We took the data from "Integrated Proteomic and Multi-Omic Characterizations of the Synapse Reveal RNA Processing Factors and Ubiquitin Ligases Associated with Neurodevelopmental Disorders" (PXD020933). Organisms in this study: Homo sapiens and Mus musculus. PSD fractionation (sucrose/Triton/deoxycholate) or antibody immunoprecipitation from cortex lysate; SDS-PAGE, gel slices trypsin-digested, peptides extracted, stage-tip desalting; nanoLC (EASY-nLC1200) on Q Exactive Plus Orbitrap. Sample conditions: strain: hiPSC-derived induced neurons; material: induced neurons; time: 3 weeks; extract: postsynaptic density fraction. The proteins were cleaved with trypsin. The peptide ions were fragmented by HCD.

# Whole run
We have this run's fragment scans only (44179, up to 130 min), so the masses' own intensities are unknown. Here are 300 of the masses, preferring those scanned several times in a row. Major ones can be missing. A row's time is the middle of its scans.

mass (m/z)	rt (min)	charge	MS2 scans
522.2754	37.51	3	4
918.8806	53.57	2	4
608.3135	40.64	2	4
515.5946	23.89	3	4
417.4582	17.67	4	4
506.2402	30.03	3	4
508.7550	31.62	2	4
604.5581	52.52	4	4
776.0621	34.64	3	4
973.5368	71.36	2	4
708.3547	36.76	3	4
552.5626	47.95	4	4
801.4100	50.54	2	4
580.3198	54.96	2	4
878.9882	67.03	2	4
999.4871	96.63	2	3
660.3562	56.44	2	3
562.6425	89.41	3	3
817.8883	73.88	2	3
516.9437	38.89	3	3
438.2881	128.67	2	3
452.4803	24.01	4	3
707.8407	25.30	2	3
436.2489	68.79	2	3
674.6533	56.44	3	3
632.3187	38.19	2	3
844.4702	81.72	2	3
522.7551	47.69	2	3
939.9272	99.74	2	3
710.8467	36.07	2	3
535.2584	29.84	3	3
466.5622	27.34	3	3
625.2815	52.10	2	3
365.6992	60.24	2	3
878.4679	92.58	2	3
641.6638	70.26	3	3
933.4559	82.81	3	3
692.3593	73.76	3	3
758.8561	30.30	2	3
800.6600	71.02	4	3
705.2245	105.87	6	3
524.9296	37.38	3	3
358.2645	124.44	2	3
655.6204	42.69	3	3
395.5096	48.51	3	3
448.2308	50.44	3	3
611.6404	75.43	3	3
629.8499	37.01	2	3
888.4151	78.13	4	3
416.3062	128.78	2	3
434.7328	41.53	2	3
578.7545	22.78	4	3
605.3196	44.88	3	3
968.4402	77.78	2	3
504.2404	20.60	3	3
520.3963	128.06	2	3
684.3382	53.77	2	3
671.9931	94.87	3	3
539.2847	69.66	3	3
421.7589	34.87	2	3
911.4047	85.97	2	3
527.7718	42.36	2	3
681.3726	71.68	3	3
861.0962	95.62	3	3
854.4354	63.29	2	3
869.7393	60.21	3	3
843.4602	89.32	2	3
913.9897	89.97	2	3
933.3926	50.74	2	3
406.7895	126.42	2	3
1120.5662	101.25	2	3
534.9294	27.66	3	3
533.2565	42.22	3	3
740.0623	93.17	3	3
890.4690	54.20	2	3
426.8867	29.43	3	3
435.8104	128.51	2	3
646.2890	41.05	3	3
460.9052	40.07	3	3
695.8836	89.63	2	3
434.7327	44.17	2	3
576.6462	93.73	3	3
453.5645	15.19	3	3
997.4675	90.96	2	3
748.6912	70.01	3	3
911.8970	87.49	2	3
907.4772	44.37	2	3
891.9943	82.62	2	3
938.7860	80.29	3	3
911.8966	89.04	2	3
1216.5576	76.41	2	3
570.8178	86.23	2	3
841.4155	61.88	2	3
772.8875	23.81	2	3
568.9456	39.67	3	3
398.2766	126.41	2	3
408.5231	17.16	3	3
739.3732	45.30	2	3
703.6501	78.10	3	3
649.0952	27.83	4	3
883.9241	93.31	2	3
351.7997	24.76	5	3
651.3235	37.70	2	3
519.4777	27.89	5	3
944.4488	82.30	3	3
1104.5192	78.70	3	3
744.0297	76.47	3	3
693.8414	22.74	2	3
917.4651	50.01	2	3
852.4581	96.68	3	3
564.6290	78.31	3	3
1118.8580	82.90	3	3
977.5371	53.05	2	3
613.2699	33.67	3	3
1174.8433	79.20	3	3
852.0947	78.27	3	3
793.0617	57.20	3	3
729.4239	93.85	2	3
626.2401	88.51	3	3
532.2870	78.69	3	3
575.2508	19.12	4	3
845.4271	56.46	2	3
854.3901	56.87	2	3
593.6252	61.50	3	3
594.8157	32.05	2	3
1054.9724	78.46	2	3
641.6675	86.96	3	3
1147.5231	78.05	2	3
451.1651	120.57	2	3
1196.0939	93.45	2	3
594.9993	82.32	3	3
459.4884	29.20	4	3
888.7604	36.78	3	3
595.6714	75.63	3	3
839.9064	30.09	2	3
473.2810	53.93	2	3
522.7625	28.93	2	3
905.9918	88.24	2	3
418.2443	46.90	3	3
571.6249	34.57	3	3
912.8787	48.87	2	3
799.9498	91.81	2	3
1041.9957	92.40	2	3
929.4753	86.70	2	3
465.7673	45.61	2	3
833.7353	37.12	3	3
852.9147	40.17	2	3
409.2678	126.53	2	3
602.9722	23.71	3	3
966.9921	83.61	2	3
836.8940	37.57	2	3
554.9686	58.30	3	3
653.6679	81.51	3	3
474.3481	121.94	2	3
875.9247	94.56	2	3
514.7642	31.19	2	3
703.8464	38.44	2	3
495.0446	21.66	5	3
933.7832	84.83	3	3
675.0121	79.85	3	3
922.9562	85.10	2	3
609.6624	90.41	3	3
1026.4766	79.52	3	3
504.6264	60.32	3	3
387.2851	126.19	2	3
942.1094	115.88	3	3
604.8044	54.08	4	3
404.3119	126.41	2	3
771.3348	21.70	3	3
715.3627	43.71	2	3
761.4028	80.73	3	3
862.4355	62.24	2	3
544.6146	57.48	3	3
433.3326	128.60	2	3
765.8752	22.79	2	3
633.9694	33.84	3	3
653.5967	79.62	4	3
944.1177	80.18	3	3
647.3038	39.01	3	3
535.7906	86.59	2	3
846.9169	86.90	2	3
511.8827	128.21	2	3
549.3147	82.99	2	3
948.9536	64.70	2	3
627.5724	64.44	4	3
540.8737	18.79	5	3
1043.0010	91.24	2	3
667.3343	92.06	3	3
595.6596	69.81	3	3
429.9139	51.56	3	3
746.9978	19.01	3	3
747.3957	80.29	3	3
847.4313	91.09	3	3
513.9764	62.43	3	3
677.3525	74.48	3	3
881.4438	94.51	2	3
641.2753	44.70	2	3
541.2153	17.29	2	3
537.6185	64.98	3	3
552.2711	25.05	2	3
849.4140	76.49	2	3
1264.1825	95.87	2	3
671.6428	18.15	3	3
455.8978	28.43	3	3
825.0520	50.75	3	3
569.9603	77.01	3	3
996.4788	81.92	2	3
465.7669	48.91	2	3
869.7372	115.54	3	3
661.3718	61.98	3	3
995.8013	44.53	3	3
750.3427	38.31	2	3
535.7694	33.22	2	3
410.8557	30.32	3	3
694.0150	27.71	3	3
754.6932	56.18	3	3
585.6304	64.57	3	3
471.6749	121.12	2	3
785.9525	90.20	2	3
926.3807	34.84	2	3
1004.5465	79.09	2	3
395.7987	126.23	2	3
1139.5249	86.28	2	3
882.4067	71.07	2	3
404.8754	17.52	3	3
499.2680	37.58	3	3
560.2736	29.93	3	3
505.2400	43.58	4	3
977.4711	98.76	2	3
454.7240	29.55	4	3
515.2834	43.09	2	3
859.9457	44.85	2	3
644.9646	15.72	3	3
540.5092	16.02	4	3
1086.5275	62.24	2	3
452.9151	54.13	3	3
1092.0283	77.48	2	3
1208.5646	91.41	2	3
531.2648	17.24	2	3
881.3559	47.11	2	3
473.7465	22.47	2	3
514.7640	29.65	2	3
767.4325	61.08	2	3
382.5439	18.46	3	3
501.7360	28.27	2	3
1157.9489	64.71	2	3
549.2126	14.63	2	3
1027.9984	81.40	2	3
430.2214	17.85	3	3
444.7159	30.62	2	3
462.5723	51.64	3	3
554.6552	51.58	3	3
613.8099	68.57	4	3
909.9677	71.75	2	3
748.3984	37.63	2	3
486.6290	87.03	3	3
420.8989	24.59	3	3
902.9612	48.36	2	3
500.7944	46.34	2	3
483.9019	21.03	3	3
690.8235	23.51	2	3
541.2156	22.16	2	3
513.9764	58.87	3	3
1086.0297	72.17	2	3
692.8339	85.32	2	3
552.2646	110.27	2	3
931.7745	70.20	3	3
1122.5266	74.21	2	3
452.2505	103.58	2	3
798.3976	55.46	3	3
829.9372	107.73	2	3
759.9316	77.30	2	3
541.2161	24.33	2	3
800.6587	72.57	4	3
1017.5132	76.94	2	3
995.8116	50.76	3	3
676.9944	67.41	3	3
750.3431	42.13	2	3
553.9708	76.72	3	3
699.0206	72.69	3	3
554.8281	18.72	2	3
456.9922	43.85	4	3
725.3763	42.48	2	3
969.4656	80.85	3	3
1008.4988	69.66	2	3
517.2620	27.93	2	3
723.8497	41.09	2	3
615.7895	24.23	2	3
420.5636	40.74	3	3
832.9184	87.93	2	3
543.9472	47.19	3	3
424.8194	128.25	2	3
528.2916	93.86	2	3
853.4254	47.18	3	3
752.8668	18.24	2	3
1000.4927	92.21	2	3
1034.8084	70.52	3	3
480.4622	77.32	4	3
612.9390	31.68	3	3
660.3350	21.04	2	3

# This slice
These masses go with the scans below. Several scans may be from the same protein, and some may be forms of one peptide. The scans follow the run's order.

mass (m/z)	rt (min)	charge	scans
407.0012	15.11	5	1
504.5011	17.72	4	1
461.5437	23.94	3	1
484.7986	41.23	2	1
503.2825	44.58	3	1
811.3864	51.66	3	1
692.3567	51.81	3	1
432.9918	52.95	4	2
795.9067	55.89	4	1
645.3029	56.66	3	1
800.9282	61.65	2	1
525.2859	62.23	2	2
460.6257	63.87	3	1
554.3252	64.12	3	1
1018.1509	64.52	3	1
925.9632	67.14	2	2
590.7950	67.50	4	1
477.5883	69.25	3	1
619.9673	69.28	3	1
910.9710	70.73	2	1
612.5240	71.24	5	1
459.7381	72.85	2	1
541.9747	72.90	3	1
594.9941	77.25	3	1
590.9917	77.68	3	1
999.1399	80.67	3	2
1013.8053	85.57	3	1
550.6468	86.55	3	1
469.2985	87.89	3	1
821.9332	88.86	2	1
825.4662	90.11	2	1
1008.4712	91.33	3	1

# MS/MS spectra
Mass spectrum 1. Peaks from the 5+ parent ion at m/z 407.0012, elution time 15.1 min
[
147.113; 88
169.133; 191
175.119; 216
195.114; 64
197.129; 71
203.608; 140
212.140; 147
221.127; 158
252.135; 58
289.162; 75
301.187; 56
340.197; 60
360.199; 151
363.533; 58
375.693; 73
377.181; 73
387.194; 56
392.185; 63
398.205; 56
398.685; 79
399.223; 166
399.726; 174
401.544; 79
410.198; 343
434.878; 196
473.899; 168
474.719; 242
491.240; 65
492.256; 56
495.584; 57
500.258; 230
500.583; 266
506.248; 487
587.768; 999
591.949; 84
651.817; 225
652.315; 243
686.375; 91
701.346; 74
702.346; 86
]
Fragment ions: 587.768 y10++, 410.198 y7++, 652.315 y11++ M+1, 474.719 y8++, 500.258 y13+++, 651.817 y11++, 175.119 y1, 434.878 y11+++, 169.133 int(PV-CO), 360.199 y3, 212.140 b2-CH4SO, 289.162 y2, 701.346 y12++, 197.129 int(PV), 491.240 y4, 392.185 y10+++, 340.197 b3-CH4SO
What it could be: {"M[+15.9949]KQEPVKPEEGRDMANR": "99%"}
Source protein: Transforming protein RhoA (RHOA, P61586)

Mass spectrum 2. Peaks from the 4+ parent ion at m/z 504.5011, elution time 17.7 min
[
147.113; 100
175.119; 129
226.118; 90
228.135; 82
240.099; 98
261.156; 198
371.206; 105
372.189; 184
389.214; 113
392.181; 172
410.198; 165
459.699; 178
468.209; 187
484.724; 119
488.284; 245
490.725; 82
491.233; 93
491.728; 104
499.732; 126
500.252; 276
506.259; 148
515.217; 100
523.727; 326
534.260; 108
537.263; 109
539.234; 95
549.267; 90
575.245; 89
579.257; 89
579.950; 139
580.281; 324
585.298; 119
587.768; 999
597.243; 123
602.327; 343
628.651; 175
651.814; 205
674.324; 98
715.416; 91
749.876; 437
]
Compared with scan 1, the neutral mass is about 15.99 Da lighter. The peaks in common include that scan's y1, y7++, y10++, y10+++, y11++ and y13+++.
Fragment ions: 587.768 y10++, 749.876 y13++, 500.252 y13+++, 651.814 y11++, 628.651 y16+++, 392.181 y10+++, 410.198 y7++, 175.119 y1, 579.257 y10-NH3++
What it could be: {"MKQEPVKPEEGRDMANR": "99%"}
Source protein: Transforming protein RhoA (RHOA, P61586)

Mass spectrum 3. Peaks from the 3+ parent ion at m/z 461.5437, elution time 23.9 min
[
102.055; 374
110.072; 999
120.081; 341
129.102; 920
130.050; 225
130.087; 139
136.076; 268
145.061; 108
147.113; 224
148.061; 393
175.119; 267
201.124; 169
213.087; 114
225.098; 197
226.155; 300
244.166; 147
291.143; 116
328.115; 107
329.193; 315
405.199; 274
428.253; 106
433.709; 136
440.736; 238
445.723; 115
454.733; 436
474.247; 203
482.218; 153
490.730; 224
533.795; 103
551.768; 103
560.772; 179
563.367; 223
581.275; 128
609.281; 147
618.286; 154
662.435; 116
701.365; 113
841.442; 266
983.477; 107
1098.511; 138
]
Fragment ions: 110.072 immonium H, 454.733 b8++, 148.061 y1, 102.055 immonium E, 405.199 b7++, 130.050 y1-H2O, 225.098 b2, 560.772 b10++, 618.286 b11++, 609.281 b11-H2O++, 445.723 b8-H2O++, 328.115 int(PDD), 551.768 b10-H2O++
What it could be: {"HSEGLREVPDDE": "90%"}
Source protein: MTOR-associated protein MEAK7 (MEAK7, Q6P9B6)

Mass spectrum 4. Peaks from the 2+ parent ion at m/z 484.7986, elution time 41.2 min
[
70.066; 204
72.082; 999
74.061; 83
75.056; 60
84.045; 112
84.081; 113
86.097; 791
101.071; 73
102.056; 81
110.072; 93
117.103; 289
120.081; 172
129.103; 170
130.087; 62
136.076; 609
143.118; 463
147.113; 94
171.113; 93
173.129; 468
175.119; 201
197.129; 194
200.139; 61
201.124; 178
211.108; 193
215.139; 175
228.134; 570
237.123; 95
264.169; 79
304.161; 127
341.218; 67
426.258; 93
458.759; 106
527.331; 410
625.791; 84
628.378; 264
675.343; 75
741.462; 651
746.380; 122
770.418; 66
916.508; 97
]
Fragment ions: 72.082 immonium V, 86.097 immonium L/I, 741.462 y7, 228.134 b2, 527.331 y5, 628.378 y6, 70.066 immonium P, 175.119 y1, 197.129 int(LT-H2O), 211.108 b2-NH3, 215.139 int(LT), 84.045 immonium Q-NH3, 426.258 y8-H2O++, 74.061 immonium T, 264.169 y5++, 101.071 immonium Q, 341.218 b3, 200.139 a2
What it could be: {"VQLTPLAAR": "99%"}
Source protein: Immunoglobulin superfamily containing leucine-rich repeat protein 2 (ISLR2, Q6UXK2)

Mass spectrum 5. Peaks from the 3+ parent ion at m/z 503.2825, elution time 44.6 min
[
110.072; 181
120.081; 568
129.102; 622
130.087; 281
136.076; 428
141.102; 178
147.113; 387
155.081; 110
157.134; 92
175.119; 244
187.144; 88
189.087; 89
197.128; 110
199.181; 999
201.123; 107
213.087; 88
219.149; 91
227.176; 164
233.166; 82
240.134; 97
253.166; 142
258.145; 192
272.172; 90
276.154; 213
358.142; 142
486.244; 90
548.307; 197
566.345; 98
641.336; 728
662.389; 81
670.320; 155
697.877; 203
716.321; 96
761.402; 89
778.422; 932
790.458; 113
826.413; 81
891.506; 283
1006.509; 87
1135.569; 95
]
Fragment ions: 199.181 a2, 641.336 y11++, 129.102 y1-H2O, 147.113 y1, 130.087 y1-NH3, 276.154 y2, 697.877 y12++, 258.145 y2-H2O, 227.176 b2, 358.142 int(PME)
What it could be: {"LILRPQAPDPMEK": "90%"}
Source protein: Immunoglobulin superfamily containing leucine-rich repeat protein 2 (ISLR2, Q6UXK2)

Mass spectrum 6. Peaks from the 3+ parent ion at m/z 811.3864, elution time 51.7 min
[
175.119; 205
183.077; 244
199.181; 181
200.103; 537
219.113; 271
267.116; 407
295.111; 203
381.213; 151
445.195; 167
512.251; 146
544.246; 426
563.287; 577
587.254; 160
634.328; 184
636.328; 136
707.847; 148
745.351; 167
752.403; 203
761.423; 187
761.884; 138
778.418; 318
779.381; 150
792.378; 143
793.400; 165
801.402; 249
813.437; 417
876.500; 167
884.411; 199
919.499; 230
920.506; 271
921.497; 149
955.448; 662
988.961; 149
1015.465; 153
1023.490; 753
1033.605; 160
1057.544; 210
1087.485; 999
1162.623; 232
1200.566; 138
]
Fragment ions: 1087.485 y9, 1023.490 y9-CH4SO, 200.103 b2, 544.246 y9++, 183.077 b2-NH3, 175.119 y1, 445.195 y7++, 1015.465 y18-NH3++, 707.847 y12++, 1200.566 y10
What it could be: {"AQWGSNM[+15.9949]QVTLIPTHDSEVM[+15.9949]R": "90%"}
Source protein: Microtubule-associated protein 1B (MAP1B, P46821)

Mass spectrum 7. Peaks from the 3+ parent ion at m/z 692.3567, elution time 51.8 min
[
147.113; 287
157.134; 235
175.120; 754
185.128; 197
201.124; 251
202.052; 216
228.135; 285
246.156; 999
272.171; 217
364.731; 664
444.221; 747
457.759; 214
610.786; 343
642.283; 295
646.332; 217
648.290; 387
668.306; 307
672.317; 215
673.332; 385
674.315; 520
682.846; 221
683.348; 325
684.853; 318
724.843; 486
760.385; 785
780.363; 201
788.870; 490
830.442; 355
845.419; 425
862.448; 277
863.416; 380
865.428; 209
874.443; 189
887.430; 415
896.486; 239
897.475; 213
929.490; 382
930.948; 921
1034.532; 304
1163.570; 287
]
Fragment ions: 760.385 y13++, 175.120 y1, 1034.532 y9, 1163.570 y10, 201.124 b2, 646.332 y11++, 865.428 y15-NH3++
What it could be: {"VTQNLPMKEGC[+57.0215]TEVSLLR": "90%"}
Source protein: Heterogeneous nuclear ribonucleoprotein U-like protein 2 (HNRNPUL2, Q1KMD3)

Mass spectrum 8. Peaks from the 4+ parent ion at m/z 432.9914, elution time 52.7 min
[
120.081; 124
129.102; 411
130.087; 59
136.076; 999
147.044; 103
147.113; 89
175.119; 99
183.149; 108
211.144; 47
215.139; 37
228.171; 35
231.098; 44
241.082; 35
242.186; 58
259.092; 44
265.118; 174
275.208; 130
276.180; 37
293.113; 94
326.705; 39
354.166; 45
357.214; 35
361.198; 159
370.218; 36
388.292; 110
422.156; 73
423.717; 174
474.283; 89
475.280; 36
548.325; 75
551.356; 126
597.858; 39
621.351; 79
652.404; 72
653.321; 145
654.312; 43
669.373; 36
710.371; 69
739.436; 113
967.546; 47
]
Fragment ions: 136.076 immonium Y, 129.102 y1-H2O, 265.118 a2, 275.208 y2, 551.356 y4, 739.436 y6, 388.292 y3, 293.113 b2, 147.113 y1, 548.325 y9++, 422.156 b3, 652.404 y5, 130.087 y1-NH3, 242.186 int(IK), 967.546 y8, 259.092 int(EE), 231.098 int(EE-CO), 597.858 y10++, 326.705 y5++, 276.180 y4++, 370.218 y6++, 228.171 int(VK), 241.082 int(EE-H2O), 357.214 int(VKE)
What it could be: {"YEEIVKEVSTYIKK": "99%"}
Source protein: Elongation factor 1-alpha 1 (EEF1A1, P68104) (or a close relative)

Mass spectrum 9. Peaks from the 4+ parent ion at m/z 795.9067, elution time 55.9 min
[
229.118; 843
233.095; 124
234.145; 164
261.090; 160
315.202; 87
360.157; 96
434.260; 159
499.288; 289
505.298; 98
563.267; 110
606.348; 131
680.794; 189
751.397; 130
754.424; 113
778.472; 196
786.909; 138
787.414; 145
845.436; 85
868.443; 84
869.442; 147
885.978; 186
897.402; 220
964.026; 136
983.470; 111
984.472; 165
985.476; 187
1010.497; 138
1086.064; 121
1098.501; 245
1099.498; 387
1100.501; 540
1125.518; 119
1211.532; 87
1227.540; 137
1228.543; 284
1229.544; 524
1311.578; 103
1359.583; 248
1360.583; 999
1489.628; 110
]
Fragment ions: 499.288 y5, 897.402 b8, 885.978 y17++, 1010.497 b9, 964.026 y19++, 751.397 y14++, 1086.064 y21++, 1125.518 b10, 563.267 b10++, 1311.578 b12, 315.202 y3
What it could be: {"RPTPNDDTLDEGVGLVHSNIATEHIPSPAK": "90%"}
Source protein: Hydroxymethylglutaryl-CoA synthase, cytoplasmic (HMGCS1, Q01581)

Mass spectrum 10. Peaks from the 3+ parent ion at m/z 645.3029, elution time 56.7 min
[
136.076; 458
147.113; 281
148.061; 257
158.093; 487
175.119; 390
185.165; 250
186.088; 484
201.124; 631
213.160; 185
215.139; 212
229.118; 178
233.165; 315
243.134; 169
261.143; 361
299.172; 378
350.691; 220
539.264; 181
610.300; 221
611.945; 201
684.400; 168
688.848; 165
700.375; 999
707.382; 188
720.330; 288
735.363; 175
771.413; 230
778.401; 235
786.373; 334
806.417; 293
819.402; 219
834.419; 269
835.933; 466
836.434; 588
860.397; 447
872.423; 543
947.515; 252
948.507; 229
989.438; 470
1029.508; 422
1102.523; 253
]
Fragment ions: none made
What it could be: unidentified

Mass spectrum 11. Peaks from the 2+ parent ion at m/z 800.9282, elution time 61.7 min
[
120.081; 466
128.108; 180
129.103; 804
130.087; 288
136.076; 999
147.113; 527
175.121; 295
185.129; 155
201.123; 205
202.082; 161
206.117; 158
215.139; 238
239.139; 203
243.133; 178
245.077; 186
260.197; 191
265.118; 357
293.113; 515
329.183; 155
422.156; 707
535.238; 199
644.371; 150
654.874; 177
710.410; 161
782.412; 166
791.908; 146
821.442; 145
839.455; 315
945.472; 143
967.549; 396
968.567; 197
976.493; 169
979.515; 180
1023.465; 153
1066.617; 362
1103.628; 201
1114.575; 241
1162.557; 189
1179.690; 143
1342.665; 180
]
Relative to scan 8, this peptide measures about 128.09 Da lighter. The peaks in common include that scan's b2, b3 and y1. Shifted by that mass: that scan's y3 to 260.197 (y2 here), y8 to 839.455 (y7 here).
Fragment ions: 136.076 immonium Y, 129.103 y1-H2O, 422.156 b3, 147.113 y1, 293.113 b2, 967.549 y8, 1066.617 y9, 265.118 a2, 839.455 y7, 130.087 y1-NH3, 215.139 int(EI-CO), 535.238 b4, 260.197 y2, 243.133 int(EI), 654.874 y11++, 710.410 y6, 821.442 y7-H2O, 1179.690 y10
What it could be: {"YEEIVKEVSTYIK": "99%"}
Source protein: Elongation factor 1-alpha 1 (EEF1A1, P68104) (or a close relative)

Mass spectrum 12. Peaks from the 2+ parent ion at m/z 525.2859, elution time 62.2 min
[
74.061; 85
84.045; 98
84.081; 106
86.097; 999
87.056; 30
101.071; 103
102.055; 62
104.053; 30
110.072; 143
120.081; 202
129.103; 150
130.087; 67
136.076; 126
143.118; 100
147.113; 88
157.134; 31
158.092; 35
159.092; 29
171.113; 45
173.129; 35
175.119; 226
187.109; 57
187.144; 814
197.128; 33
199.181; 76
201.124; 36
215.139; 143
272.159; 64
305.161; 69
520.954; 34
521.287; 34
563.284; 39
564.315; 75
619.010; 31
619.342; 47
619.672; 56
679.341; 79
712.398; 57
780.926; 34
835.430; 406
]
Fragment ions: 86.097 immonium L/I, 187.144 a2, 835.430 y7, 175.119 y1, 120.081 immonium F, 215.139 b2, 143.118 int(IG-CO), 84.045 immonium E-H2O, 74.061 a1, 679.341 y5, 564.315 y4, 272.159 b3, 102.055 immonium E, 171.113 int(IG), 158.092 y1-NH3, 197.128 b2-H2O
What it could be: {"TIGVDFLER": "99%"}
Source protein: Ras-related protein Rab-23 (RAB23, Q9ULC3)

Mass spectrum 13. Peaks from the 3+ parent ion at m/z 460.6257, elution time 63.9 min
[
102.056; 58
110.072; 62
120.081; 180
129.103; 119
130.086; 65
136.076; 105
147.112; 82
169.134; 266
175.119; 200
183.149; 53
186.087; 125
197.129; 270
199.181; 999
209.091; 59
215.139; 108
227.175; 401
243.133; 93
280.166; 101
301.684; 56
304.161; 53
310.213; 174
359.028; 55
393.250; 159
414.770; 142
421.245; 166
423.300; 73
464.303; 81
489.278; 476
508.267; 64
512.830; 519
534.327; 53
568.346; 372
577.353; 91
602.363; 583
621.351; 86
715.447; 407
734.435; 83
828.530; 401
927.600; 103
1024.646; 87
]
Fragment ions: 199.181 a2, 602.363 y5, 512.830 y9++, 489.278 y4, 715.447 y6, 227.175 b2, 828.530 y7, 568.346 y10-H2O++, 197.129 int(PV), 169.134 int(PV-CO), 175.119 y1, 310.213 int(PVL), 414.770 y7++, 215.139 int(LE-CO), 927.600 y8, 243.133 int(LE), 577.353 y10++, 1024.646 y9, 464.303 y8++, 423.300 int(PVLL), 102.056 immonium E, 301.684 y5++, 304.161 y2, 534.327 b5-H2O
What it could be: {"LLEPVLLLGKER": "99%"}
Source protein: Small ribosomal subunit protein uS9 (RPS16, P62249)

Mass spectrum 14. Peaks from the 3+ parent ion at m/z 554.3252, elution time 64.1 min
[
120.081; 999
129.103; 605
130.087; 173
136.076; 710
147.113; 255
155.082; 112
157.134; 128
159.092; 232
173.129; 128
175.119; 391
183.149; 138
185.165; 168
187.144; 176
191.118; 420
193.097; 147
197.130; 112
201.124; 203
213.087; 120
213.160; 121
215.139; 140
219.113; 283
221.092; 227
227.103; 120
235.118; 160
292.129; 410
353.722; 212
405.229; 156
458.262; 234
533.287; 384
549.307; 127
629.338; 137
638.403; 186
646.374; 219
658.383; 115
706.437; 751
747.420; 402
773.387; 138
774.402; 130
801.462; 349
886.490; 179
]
Fragment ions: 136.076 immonium Y, 747.420 y6, 175.119 y1, 533.287 y4, 801.462 b7, 646.374 y5, 201.124 b2, 638.403 b6, 405.229 y3, 173.129 a2
What it could be: {"ISRLPAYLTIQMVR": "99%"}
Source protein: Ubiquitin carboxyl-terminal hydrolase 14 (USP14, P54578)

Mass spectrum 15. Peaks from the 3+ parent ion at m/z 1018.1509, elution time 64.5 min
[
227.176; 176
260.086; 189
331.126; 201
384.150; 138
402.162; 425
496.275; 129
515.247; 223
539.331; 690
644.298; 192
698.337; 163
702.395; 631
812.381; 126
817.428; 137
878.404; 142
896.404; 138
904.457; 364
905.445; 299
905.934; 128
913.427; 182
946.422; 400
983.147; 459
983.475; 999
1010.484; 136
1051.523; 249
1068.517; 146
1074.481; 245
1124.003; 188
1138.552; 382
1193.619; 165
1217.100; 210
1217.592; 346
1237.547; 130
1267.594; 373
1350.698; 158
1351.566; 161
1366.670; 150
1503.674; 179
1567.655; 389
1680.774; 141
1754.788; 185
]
Fragment ions: 539.331 y5, 702.395 y6, 402.162 b5, 1138.552 y10, 1267.594 y11, 904.457 y8, 1051.523 y9, 515.247 b6, 331.126 b4, 260.086 b3, 1754.788 y15, 1366.670 y12, 1068.517 y19++, 384.150 b5-H2O, 817.428 y7
What it could be: {"SGDAAIVDM[+57.0215]VPGKPMC[+57.0215]VESFSDYPPLGR": "45%", "SGDAAIVD[+57.0215]MVPGKPMC[+57.0215]VESFSDYPPLGR": "15%", "SGDAAIVDMVPGK[+57.0215]PMC[+57.0215]VESFSDYPPLGR": "10%"}
The peaks do not settle the modification site.
Source protein: Elongation factor 1-alpha 1 (EEF1A1, P68104) (or a close relative), if the peptide is right

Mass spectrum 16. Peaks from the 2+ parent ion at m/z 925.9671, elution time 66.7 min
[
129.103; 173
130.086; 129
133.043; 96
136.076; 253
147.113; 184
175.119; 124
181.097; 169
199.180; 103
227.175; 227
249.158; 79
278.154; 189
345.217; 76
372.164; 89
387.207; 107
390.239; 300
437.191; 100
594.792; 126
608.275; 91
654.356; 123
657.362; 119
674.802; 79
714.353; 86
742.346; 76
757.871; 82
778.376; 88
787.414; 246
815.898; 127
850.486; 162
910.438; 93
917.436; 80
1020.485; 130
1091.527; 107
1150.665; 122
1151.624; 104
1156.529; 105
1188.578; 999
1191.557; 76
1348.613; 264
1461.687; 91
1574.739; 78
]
Fragment ions: 1188.578 y12, 390.239 b3, 1348.613 y13, 136.076 immonium Y, 227.175 b2, 1020.485 y10, 594.792 y12++, 175.119 y1, 1091.527 y11, 199.180 a2, 133.043 immonium C(cam), 1461.687 y14, 608.275 y4, 778.376 y6, 674.802 y13++
What it could be: {"LLYLC[+57.0215]PAGGGAAVQW[+31.9898]SR": "85%"}
Source protein: Immunoglobulin superfamily containing leucine-rich repeat protein 2 (ISLR2, Q6UXK2)

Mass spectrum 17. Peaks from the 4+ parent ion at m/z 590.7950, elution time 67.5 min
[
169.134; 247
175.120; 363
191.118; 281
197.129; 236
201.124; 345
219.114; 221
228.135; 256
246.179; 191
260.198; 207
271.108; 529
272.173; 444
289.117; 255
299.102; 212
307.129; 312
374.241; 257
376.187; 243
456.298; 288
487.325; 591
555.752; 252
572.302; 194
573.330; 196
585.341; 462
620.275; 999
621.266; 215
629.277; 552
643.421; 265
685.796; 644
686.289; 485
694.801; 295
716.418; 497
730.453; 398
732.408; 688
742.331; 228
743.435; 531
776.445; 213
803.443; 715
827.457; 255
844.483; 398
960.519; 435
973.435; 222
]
Fragment ions: 620.275 b10-H2O++, 685.796 b11-H2O++, 487.325 y4, 629.277 b10++, 686.289 b11-NH3++, 272.173 a2, 730.453 y7, 694.801 b11++, 643.421 y6, 374.241 y3, 555.752 b9-H2O++, 742.331 b12-H2O++, 973.435 b8-H2O, 260.198 y2
What it could be: {"[+42.0106]-TREGNDLYHEMIESGVINLK": "30%"}
Source protein: ATP synthase F(1) complex subunit beta, mitochondrial (ATP5F1B, P06576), if the peptide is right

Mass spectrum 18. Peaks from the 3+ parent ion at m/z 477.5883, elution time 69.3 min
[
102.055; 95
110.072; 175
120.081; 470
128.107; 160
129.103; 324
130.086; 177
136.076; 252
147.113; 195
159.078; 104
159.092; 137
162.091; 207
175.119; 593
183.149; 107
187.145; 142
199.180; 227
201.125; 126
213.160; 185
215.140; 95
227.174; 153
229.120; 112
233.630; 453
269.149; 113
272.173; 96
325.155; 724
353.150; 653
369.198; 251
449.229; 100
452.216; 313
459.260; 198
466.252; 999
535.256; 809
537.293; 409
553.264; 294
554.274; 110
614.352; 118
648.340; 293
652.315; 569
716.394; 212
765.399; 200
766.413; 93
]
Fragment ions: 466.252 y4, 535.256 b4-H2O, 325.155 a2, 353.150 b2, 175.119 y1, 652.315 y6, 233.630 y4++, 537.293 y5, 452.216 b3, 553.264 b4, 648.340 b5-H2O, 136.076 immonium Y, 369.198 y3, 199.180 int(II-CO), 162.091 a1, 765.399 y7, 110.072 immonium H, 227.174 int(II), 187.145 int(TI-CO), 201.125 int(VT), 269.149 y5++, 229.120 int(ID), 449.229 y4-NH3, 215.140 int(TI)
What it could be: {"[+26.0157]-YYVTIIDAPGHR": "90%"}
Source protein: Elongation factor 1-alpha 1 (EEF1A1, P68104) (or a close relative)

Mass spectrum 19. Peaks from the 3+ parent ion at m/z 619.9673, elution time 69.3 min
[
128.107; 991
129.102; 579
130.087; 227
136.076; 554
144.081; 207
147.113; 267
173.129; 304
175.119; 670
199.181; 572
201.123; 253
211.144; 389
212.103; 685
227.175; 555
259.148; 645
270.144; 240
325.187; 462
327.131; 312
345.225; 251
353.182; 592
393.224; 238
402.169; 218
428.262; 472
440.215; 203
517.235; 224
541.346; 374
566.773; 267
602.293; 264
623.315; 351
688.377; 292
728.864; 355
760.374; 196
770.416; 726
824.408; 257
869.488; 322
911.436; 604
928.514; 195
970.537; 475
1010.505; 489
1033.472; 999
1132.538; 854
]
Fragment ions: 1033.472 y9, 1132.538 y10, 175.119 y1, 259.148 a2, 136.076 immonium Y, 325.187 int(PNI), 728.864 y13++, 623.315 y5, 327.131 int(DPN), 566.773 y10++, 345.225 y3, 517.235 y9++, 402.169 b3, 440.215 int(DPNI), 760.374 y6
What it could be: {"[+26.0157]-IM[+15.9949]DPNIVGSEHYDVAR": "40%"}
Source protein: ATP synthase F(1) complex subunit beta, mitochondrial (ATP5F1B, P06576), if the peptide is right

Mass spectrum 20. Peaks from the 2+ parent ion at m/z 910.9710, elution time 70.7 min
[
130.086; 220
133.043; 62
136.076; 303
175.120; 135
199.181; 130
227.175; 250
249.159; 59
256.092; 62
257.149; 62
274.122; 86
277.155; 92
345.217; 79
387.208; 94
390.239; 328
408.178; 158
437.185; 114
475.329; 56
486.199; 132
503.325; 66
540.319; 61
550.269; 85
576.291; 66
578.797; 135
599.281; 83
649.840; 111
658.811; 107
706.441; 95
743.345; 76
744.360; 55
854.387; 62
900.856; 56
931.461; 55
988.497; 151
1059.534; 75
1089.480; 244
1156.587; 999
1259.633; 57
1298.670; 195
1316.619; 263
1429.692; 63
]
Fragment ions: 1156.587 y12, 390.239 b3, 136.076 immonium Y, 1316.619 y13, 227.175 b2, 988.497 y10, 175.120 y1, 578.797 y12++, 199.181 a2, 437.185 int(YLC[+57.0215]), 658.811 y13++, 277.155 int(LY), 274.122 int(LC[+57.0215]), 550.269 int(LYLC[+57.0215]), 1059.534 y11, 576.291 y4, 503.325 b4, 1429.692 y14, 133.043 immonium C(cam), 249.159 int(LY-CO), 475.329 a4
What it could be: {"LLYLC[+57.0215]PAGGGAAVQWSR isolated at M+2": "99%"}
Source protein: Immunoglobulin superfamily containing leucine-rich repeat protein 2 (ISLR2, Q6UXK2)

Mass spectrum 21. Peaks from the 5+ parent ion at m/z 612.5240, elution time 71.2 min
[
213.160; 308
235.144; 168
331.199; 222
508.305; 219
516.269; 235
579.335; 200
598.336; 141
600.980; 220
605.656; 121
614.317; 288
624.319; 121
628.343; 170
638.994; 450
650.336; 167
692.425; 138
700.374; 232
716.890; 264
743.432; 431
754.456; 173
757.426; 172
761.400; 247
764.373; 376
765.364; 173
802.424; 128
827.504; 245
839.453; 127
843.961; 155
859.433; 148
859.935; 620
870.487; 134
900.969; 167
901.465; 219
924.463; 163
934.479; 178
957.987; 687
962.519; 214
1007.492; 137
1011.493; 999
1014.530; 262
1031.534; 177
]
Fragment ions: 957.987 b17++, 638.994 b17+++, 764.373 y6, 1014.530 b18++, 516.269 y9++, 700.374 y6-CH4SO, 600.980 b16+++, 901.465 b16++ M+1, 934.479 y8, 1031.534 y9, 757.426 b13++, 900.969 b16++
What it could be: {"HLDRVDSILLTHIGDDNLPGINSM[+15.9949]LQR": "90%"}
Source protein: Microtubule-associated protein 1B (MAP1B, P46821)

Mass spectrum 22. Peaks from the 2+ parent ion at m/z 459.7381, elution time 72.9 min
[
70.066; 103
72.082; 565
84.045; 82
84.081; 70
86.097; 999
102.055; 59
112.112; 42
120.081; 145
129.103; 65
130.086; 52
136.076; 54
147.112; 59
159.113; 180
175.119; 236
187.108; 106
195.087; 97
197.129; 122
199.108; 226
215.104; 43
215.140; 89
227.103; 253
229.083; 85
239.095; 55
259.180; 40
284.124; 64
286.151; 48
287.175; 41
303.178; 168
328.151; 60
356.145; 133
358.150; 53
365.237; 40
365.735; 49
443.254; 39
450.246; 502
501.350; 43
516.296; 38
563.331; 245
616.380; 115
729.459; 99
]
Fragment ions: 86.097 immonium L/I, 450.246 y3, 227.103 b2, 563.331 y4, 175.119 y1, 199.108 a2, 356.145 b3, 70.066 immonium P, 84.045 immonium E-H2O, 84.081 immonium K-NH3, 328.151 a3, 102.055 immonium E
What it could be: {"PEEIKM[+15.9949]R": "45%", "[+26.0157]-EAELKM[+15.9949]R": "15%"}
More than one peptide fits the precursor and some of the fragments.

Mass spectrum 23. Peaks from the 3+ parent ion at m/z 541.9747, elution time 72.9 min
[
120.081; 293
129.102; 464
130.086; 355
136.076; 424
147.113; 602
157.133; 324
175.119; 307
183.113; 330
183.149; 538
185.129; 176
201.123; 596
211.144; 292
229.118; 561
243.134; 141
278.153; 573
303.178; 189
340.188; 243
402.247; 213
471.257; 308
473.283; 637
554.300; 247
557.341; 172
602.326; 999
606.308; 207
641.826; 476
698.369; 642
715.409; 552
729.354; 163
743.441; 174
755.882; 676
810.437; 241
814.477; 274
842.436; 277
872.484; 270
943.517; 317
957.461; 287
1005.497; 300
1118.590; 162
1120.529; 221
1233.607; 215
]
Fragment ions: 602.326 y5, 473.283 y4, 715.409 y6, 157.133 a2, 943.517 y8, 471.257 b5, 175.119 y1, 814.477 y7, 340.188 int(PLE), 810.437 b8, 402.247 y3, 303.178 y2, 185.129 b2
What it could be: {"LAGTQPLEVLEAVQR": "99%"}
Source protein: Ubiquitin-like modifier-activating enzyme 1 (UBA1, P22314)

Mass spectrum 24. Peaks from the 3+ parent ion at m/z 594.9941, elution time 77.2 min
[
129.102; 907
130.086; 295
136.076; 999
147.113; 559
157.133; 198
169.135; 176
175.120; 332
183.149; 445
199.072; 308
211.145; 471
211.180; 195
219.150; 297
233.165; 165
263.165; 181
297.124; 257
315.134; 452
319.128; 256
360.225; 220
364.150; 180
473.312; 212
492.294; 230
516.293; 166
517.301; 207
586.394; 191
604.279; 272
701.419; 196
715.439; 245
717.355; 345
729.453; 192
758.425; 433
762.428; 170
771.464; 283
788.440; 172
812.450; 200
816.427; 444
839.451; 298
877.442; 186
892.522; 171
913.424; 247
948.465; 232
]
Fragment ions: 136.076 immonium Y, 129.102 y1-H2O, 147.113 y1, 816.427 b6, 717.355 b5, 839.451 y7, 130.086 y1-NH3, 604.279 b4
What it could be: {"[+26.0157]-RYEEIVKEVSTYIK": "30%"}
Source protein: Elongation factor 1-alpha 1 (EEF1A1, P68104) (or a close relative), if the peptide is right

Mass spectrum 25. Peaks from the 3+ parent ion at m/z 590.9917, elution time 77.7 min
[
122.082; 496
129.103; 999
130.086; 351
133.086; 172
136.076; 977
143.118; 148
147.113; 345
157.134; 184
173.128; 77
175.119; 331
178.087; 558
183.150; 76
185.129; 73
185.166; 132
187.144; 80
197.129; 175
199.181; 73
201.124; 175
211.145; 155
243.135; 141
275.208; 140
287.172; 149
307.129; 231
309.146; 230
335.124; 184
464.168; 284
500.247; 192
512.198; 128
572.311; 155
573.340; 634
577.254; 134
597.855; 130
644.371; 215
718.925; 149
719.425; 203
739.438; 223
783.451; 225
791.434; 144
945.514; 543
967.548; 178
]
Against scan 8, this peptide measures about 42.02 Da heavier. Shared peaks include scan 8's y1, y2, y6, y8 and y10++. Moved by the same mass: scan 8's b2 to 335.124, b3 to 464.168.
Fragment ions: 129.103 y1-H2O, 136.076 immonium Y, 178.087 a1, 130.086 y1-NH3, 147.113 y1, 464.168 b3, 307.129 a2, 783.451 y13++, 739.438 y6, 719.425 y12++ M+1, 335.124 b2, 967.548 y8, 718.925 y12++, 243.135 int(EI), 275.208 y2, 577.254 b4, 597.855 y10++
What it could be: {"[+42.0106]-YEEIVKEVSTYIKK": "85%"}
Source protein: Elongation factor 1-alpha 1 (EEF1A1, P68104) (or a close relative)

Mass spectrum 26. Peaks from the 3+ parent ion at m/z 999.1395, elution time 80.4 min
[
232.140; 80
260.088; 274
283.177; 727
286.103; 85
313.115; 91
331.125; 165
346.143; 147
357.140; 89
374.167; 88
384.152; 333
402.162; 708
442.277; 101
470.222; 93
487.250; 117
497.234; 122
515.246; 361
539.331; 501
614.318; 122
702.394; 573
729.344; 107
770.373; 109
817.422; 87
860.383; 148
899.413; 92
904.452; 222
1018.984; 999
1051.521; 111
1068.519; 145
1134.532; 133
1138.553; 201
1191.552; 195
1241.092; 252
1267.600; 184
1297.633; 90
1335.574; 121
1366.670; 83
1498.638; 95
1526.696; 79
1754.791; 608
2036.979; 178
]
Fragment ions: 1018.984 y18++, 283.177 int(PGK), 402.162 b5, 1754.791 y15, 702.394 y6, 539.331 y5, 515.246 b6, 384.152 b5-H2O, 260.088 b3, 1241.092 y22++, 904.452 y8, 1138.553 y10, 1191.552 y21++, 1267.600 y11, 331.125 b4, 860.383 b9, 346.143 int(VDM), 1068.519 y19++, 497.234 b6-H2O, 614.318 b7, 487.250 a6, 1051.521 y9, 729.344 b8, 442.277 y4, 313.115 b4-H2O, 1297.633 y23++, 374.167 a5, 817.422 y7, 1366.670 y12, 232.140 y2, 1526.696 y13
What it could be: {"SGDAAIVDMVPGKPMC[+57.0215]VESFSDYPPLGR": "99%"}
Source protein: Elongation factor 1-alpha 1 (EEF1A1, P68104) (or a close relative)

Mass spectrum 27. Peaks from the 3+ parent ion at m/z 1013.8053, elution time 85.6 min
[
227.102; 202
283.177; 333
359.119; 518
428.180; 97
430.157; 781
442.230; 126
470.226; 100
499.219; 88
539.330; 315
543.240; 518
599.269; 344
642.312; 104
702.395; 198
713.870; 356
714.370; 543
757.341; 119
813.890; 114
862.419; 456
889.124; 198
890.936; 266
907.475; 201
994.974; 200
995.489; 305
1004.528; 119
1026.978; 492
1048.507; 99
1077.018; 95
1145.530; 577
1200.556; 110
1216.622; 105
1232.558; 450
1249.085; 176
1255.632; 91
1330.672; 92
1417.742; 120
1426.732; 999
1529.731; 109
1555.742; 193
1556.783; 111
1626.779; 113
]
Fragment ions: 430.157 b5, 359.119 b4, 543.240 b6, 1026.978 y18++, 283.177 int(PGK), 539.330 y5, 994.974 y18-CH4SO++, 702.395 y6, 1249.085 y22++, 757.341 b8, 642.312 b7
What it could be: {"[+27.9949]-SGDAAIVDMVPGKPM[+15.9949]C[+57.0215]VESFSDYPPLGR": "35%"}
Source protein: Elongation factor 1-alpha 1 (EEF1A1, P68104) (or a close relative), if the peptide is right

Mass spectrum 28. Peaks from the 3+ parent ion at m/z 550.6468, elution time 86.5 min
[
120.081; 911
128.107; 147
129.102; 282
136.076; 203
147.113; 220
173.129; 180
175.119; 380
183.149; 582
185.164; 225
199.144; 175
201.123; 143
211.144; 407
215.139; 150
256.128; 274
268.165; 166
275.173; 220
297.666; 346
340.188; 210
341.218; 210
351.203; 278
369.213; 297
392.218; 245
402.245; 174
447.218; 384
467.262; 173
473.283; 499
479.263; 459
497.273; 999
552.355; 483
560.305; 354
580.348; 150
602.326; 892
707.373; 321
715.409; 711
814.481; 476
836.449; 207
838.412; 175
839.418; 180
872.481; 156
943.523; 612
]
Against scan 23, the neutral mass is about 26.02 Da heavier. The peaks in common include that scan's y1, y3, y4, y5, y6, y7 and y8. Shifted by that mass: that scan's b2 to 211.144, b5 to 497.273, b8 to 836.449.
Fragment ions: 497.273 b5, 602.326 y5, 715.409 y6, 943.523 y8, 183.149 a2, 473.283 y4, 814.481 y7, 479.263 b5-H2O, 211.144 b2, 175.119 y1, 369.213 b4, 351.203 b4-H2O, 340.188 int(PLE), 341.218 a4, 836.449 b8, 402.245 y3, 268.165 b3
What it could be: {"[+26.0157]-LAGTQPLEVLEAVQR": "85%"}
Source protein: Ubiquitin-like modifier-activating enzyme 1 (UBA1, P22314)

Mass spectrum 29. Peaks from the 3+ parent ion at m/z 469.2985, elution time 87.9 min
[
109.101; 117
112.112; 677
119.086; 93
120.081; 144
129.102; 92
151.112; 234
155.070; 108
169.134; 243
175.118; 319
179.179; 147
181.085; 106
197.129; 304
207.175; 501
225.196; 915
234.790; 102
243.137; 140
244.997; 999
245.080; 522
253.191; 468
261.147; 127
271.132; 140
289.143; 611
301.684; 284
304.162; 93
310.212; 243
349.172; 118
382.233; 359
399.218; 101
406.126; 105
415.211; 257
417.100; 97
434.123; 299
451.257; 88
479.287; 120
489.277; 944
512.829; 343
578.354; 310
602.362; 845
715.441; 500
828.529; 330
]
Compared with scan 13, this peptide measures about 26.02 Da heavier. The peaks in common include that scan's y1, y2, y4, y5, y5++, y6, y7 and y9++. Shifted by that mass: that scan's b2 to 253.191.
Fragment ions: 489.277 y4, 225.196 a2, 602.362 y5, 112.112 a1, 715.441 y6, 253.191 b2, 382.233 b3, 512.829 y9++, 828.529 y7, 175.118 y1, 578.354 b5, 197.129 int(PV), 301.684 y5++, 169.134 int(PV-CO), 310.212 int(PVL), 479.287 b4, 304.162 y2
What it could be: {"[+26.0157]-LLEPVLLLGKER": "85%"}
Source protein: Small ribosomal subunit protein uS9 (RPS16, P62249)

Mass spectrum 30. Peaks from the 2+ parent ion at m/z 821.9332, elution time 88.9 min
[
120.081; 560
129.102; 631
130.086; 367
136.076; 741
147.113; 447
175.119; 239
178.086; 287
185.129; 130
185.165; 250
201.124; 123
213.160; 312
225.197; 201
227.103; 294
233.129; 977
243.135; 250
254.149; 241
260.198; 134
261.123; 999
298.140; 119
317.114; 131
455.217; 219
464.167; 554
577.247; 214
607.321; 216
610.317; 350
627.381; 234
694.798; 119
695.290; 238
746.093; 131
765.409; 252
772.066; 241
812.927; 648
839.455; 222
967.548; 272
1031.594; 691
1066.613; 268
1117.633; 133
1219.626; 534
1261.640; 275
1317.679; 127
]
Relative to scan 11, the neutral mass is about 42.01 Da heavier. The peaks in common include that scan's y1, y2, y7, y8 and y9. Moved by the same mass: that scan's b3 to 464.167, b4 to 577.247.
Fragment ions: 136.076 immonium Y, 812.927 prec-H2O++, 129.102 y1-H2O, 464.167 b3, 147.113 y1, 130.086 y1-NH3, 178.086 a1, 967.548 y8, 1066.613 y9, 839.455 y7, 577.247 b4, 260.198 y2, 317.114 b2-H2O
What it could be: {"[+42.0106]-YEEIVKEVSTYIK": "85%"}
Source protein: Elongation factor 1-alpha 1 (EEF1A1, P68104) (or a close relative)

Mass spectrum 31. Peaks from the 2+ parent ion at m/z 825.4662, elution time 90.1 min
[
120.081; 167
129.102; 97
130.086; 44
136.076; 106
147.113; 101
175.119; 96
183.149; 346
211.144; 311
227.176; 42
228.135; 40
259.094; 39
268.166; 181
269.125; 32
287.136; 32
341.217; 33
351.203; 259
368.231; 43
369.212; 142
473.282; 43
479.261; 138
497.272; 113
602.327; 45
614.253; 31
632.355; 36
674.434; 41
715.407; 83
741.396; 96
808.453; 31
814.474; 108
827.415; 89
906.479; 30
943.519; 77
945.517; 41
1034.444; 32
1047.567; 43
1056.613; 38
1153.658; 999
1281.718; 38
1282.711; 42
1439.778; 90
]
The same neutral mass as scan 28, in a different charge state, but 4 min later. The peaks in common include scan 28's b4, b5, y1, y4, y5, y6, y7 and y8.
Fragment ions: 1153.658 y10, 183.149 a2, 211.144 b2, 351.203 b4-H2O, 268.166 b3, 369.212 b4, 479.261 b5-H2O, 497.272 b5, 814.474 y7, 175.119 y1, 1439.778 y13, 715.407 y6, 943.519 y8, 602.327 y5, 473.282 y4, 1282.711 y11 M+1, 228.135 int(VQ), 1056.613 y9, 1281.718 y11, 632.355 y11-H2O++, 341.217 a4, 269.125 int(GTQ-H2O), 287.136 int(GTQ)
What it could be: {"[+26.0157]-LAGTQPLEVLEAVQR": "85%"}
Source protein: Ubiquitin-like modifier-activating enzyme 1 (UBA1, P22314)

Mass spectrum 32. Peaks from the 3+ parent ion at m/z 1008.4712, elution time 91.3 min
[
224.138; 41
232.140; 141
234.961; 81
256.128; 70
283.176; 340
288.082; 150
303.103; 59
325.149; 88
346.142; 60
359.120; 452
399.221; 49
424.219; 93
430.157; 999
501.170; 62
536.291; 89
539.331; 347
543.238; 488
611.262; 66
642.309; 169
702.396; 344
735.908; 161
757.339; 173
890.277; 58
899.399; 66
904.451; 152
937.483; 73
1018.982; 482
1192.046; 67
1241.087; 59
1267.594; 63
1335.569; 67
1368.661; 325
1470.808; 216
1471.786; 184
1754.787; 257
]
Fragment ions: 430.157 b5, 543.238 b6, 1018.982 y18++, 359.120 b4, 539.331 y5, 702.396 y6, 283.176 int(PGK), 1368.661 y25++, 1754.787 y15, 757.339 b8, 642.309 b7, 904.451 y8, 288.082 b3, 232.140 y2, 1267.594 y11, 346.142 int(VDM), 1241.087 y22++, 399.221 int(AIVD)
What it could be: {"[+27.9949]-SGDAAIVDMVPGKPMC[+57.0215]VESFSDYPPLGR": "40%"}
Source protein: Elongation factor 1-alpha 1 (EEF1A1, P68104) (or a close relative), if the peptide is right

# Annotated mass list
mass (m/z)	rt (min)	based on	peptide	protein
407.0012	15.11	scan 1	M[+15.9949]KQEPVKPEEGRDMANR	RHOA
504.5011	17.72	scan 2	MKQEPVKPEEGRDMANR	RHOA
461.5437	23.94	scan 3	HSEGLREVPDDE	MEAK7
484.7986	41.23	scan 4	VQLTPLAAR	ISLR2
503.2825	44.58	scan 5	LILRPQAPDPMEK	ISLR2
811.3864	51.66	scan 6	AQWGSNM[+15.9949]QVTLIPTHDSEVM[+15.9949]R	MAP1B
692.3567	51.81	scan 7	VTQNLPMKEGC[+57.0215]TEVSLLR	HNRNPUL2
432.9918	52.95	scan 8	YEEIVKEVSTYIKK	EEF1A1 (or a close relative)
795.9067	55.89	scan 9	RPTPNDDTLDEGVGLVHSNIATEHIPSPAK	HMGCS1
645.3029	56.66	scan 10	unknown	-
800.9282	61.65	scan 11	YEEIVKEVSTYIK	EEF1A1 (or a close relative)
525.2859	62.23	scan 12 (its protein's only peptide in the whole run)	TIGVDFLER	RAB23 (rests on one peptide)
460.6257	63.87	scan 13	LLEPVLLLGKER	RPS16
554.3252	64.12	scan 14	ISRLPAYLTIQMVR	USP14
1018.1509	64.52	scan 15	SGDAAIVDM[+57.0215]VPGKPMC[+57.0215]VESFSDYPPLGR (only a guess)	EEF1A1 (or a close relative), if the peptide is right
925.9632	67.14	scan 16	LLYLC[+57.0215]PAGGGAAVQW[+31.9898]SR	ISLR2
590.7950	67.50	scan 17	[+42.0106]-TREGNDLYHEMIESGVINLK (only a guess)	ATP5F1B, if the peptide is right
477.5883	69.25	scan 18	[+26.0157]-YYVTIIDAPGHR	EEF1A1 (or a close relative)
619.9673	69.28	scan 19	[+26.0157]-IM[+15.9949]DPNIVGSEHYDVAR (only a guess)	ATP5F1B, if the peptide is right
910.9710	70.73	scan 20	LLYLC[+57.0215]PAGGGAAVQWSR isolated at M+2	ISLR2
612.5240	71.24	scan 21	HLDRVDSILLTHIGDDNLPGINSM[+15.9949]LQR	MAP1B
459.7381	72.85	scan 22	PEEIKM[+15.9949]R (only a guess)	-
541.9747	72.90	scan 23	LAGTQPLEVLEAVQR	UBA1
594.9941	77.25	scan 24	[+26.0157]-RYEEIVKEVSTYIK (only a guess)	EEF1A1 (or a close relative), if the peptide is right
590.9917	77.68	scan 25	[+42.0106]-YEEIVKEVSTYIKK	EEF1A1 (or a close relative)
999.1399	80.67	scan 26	SGDAAIVDMVPGKPMC[+57.0215]VESFSDYPPLGR	EEF1A1 (or a close relative)
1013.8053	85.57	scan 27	[+27.9949]-SGDAAIVDMVPGKPM[+15.9949]C[+57.0215]VESFSDYPPLGR (only a guess)	EEF1A1 (or a close relative), if the peptide is right
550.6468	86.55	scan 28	[+26.0157]-LAGTQPLEVLEAVQR	UBA1
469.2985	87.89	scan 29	[+26.0157]-LLEPVLLLGKER	RPS16
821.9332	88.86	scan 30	[+42.0106]-YEEIVKEVSTYIK	EEF1A1 (or a close relative)
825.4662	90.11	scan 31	[+26.0157]-LAGTQPLEVLEAVQR	UBA1
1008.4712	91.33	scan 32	[+27.9949]-SGDAAIVDMVPGKPMC[+57.0215]VESFSDYPPLGR (only a guess)	EEF1A1 (or a close relative), if the peptide is right

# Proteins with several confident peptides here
- Scans 4, 5, 16 and 20: 3 peptides of Immunoglobulin superfamily containing leucine-rich repeat protein 2 (ISLR2, Q6UXK2). These scans cover residues 500-508, 529-545 and 627-639 of its 745 residues.
- Scans 6 and 21: 2 peptides of Microtubule-associated protein 1B (MAP1B, P46821). These scans cover residues 300-326 and 2410-2430 of its 2468 residues.
- Scans 8, 11, 18, 25, 26 and 30: 4 peptides of Elongation factor 1-alpha 1 (EEF1A1, P68104). These scans cover residues 85-96, 167-180 and 396-423 of its 462 residues. Each could also come from a close relative. Scans 15, 24, 27 and 32 may belong here too.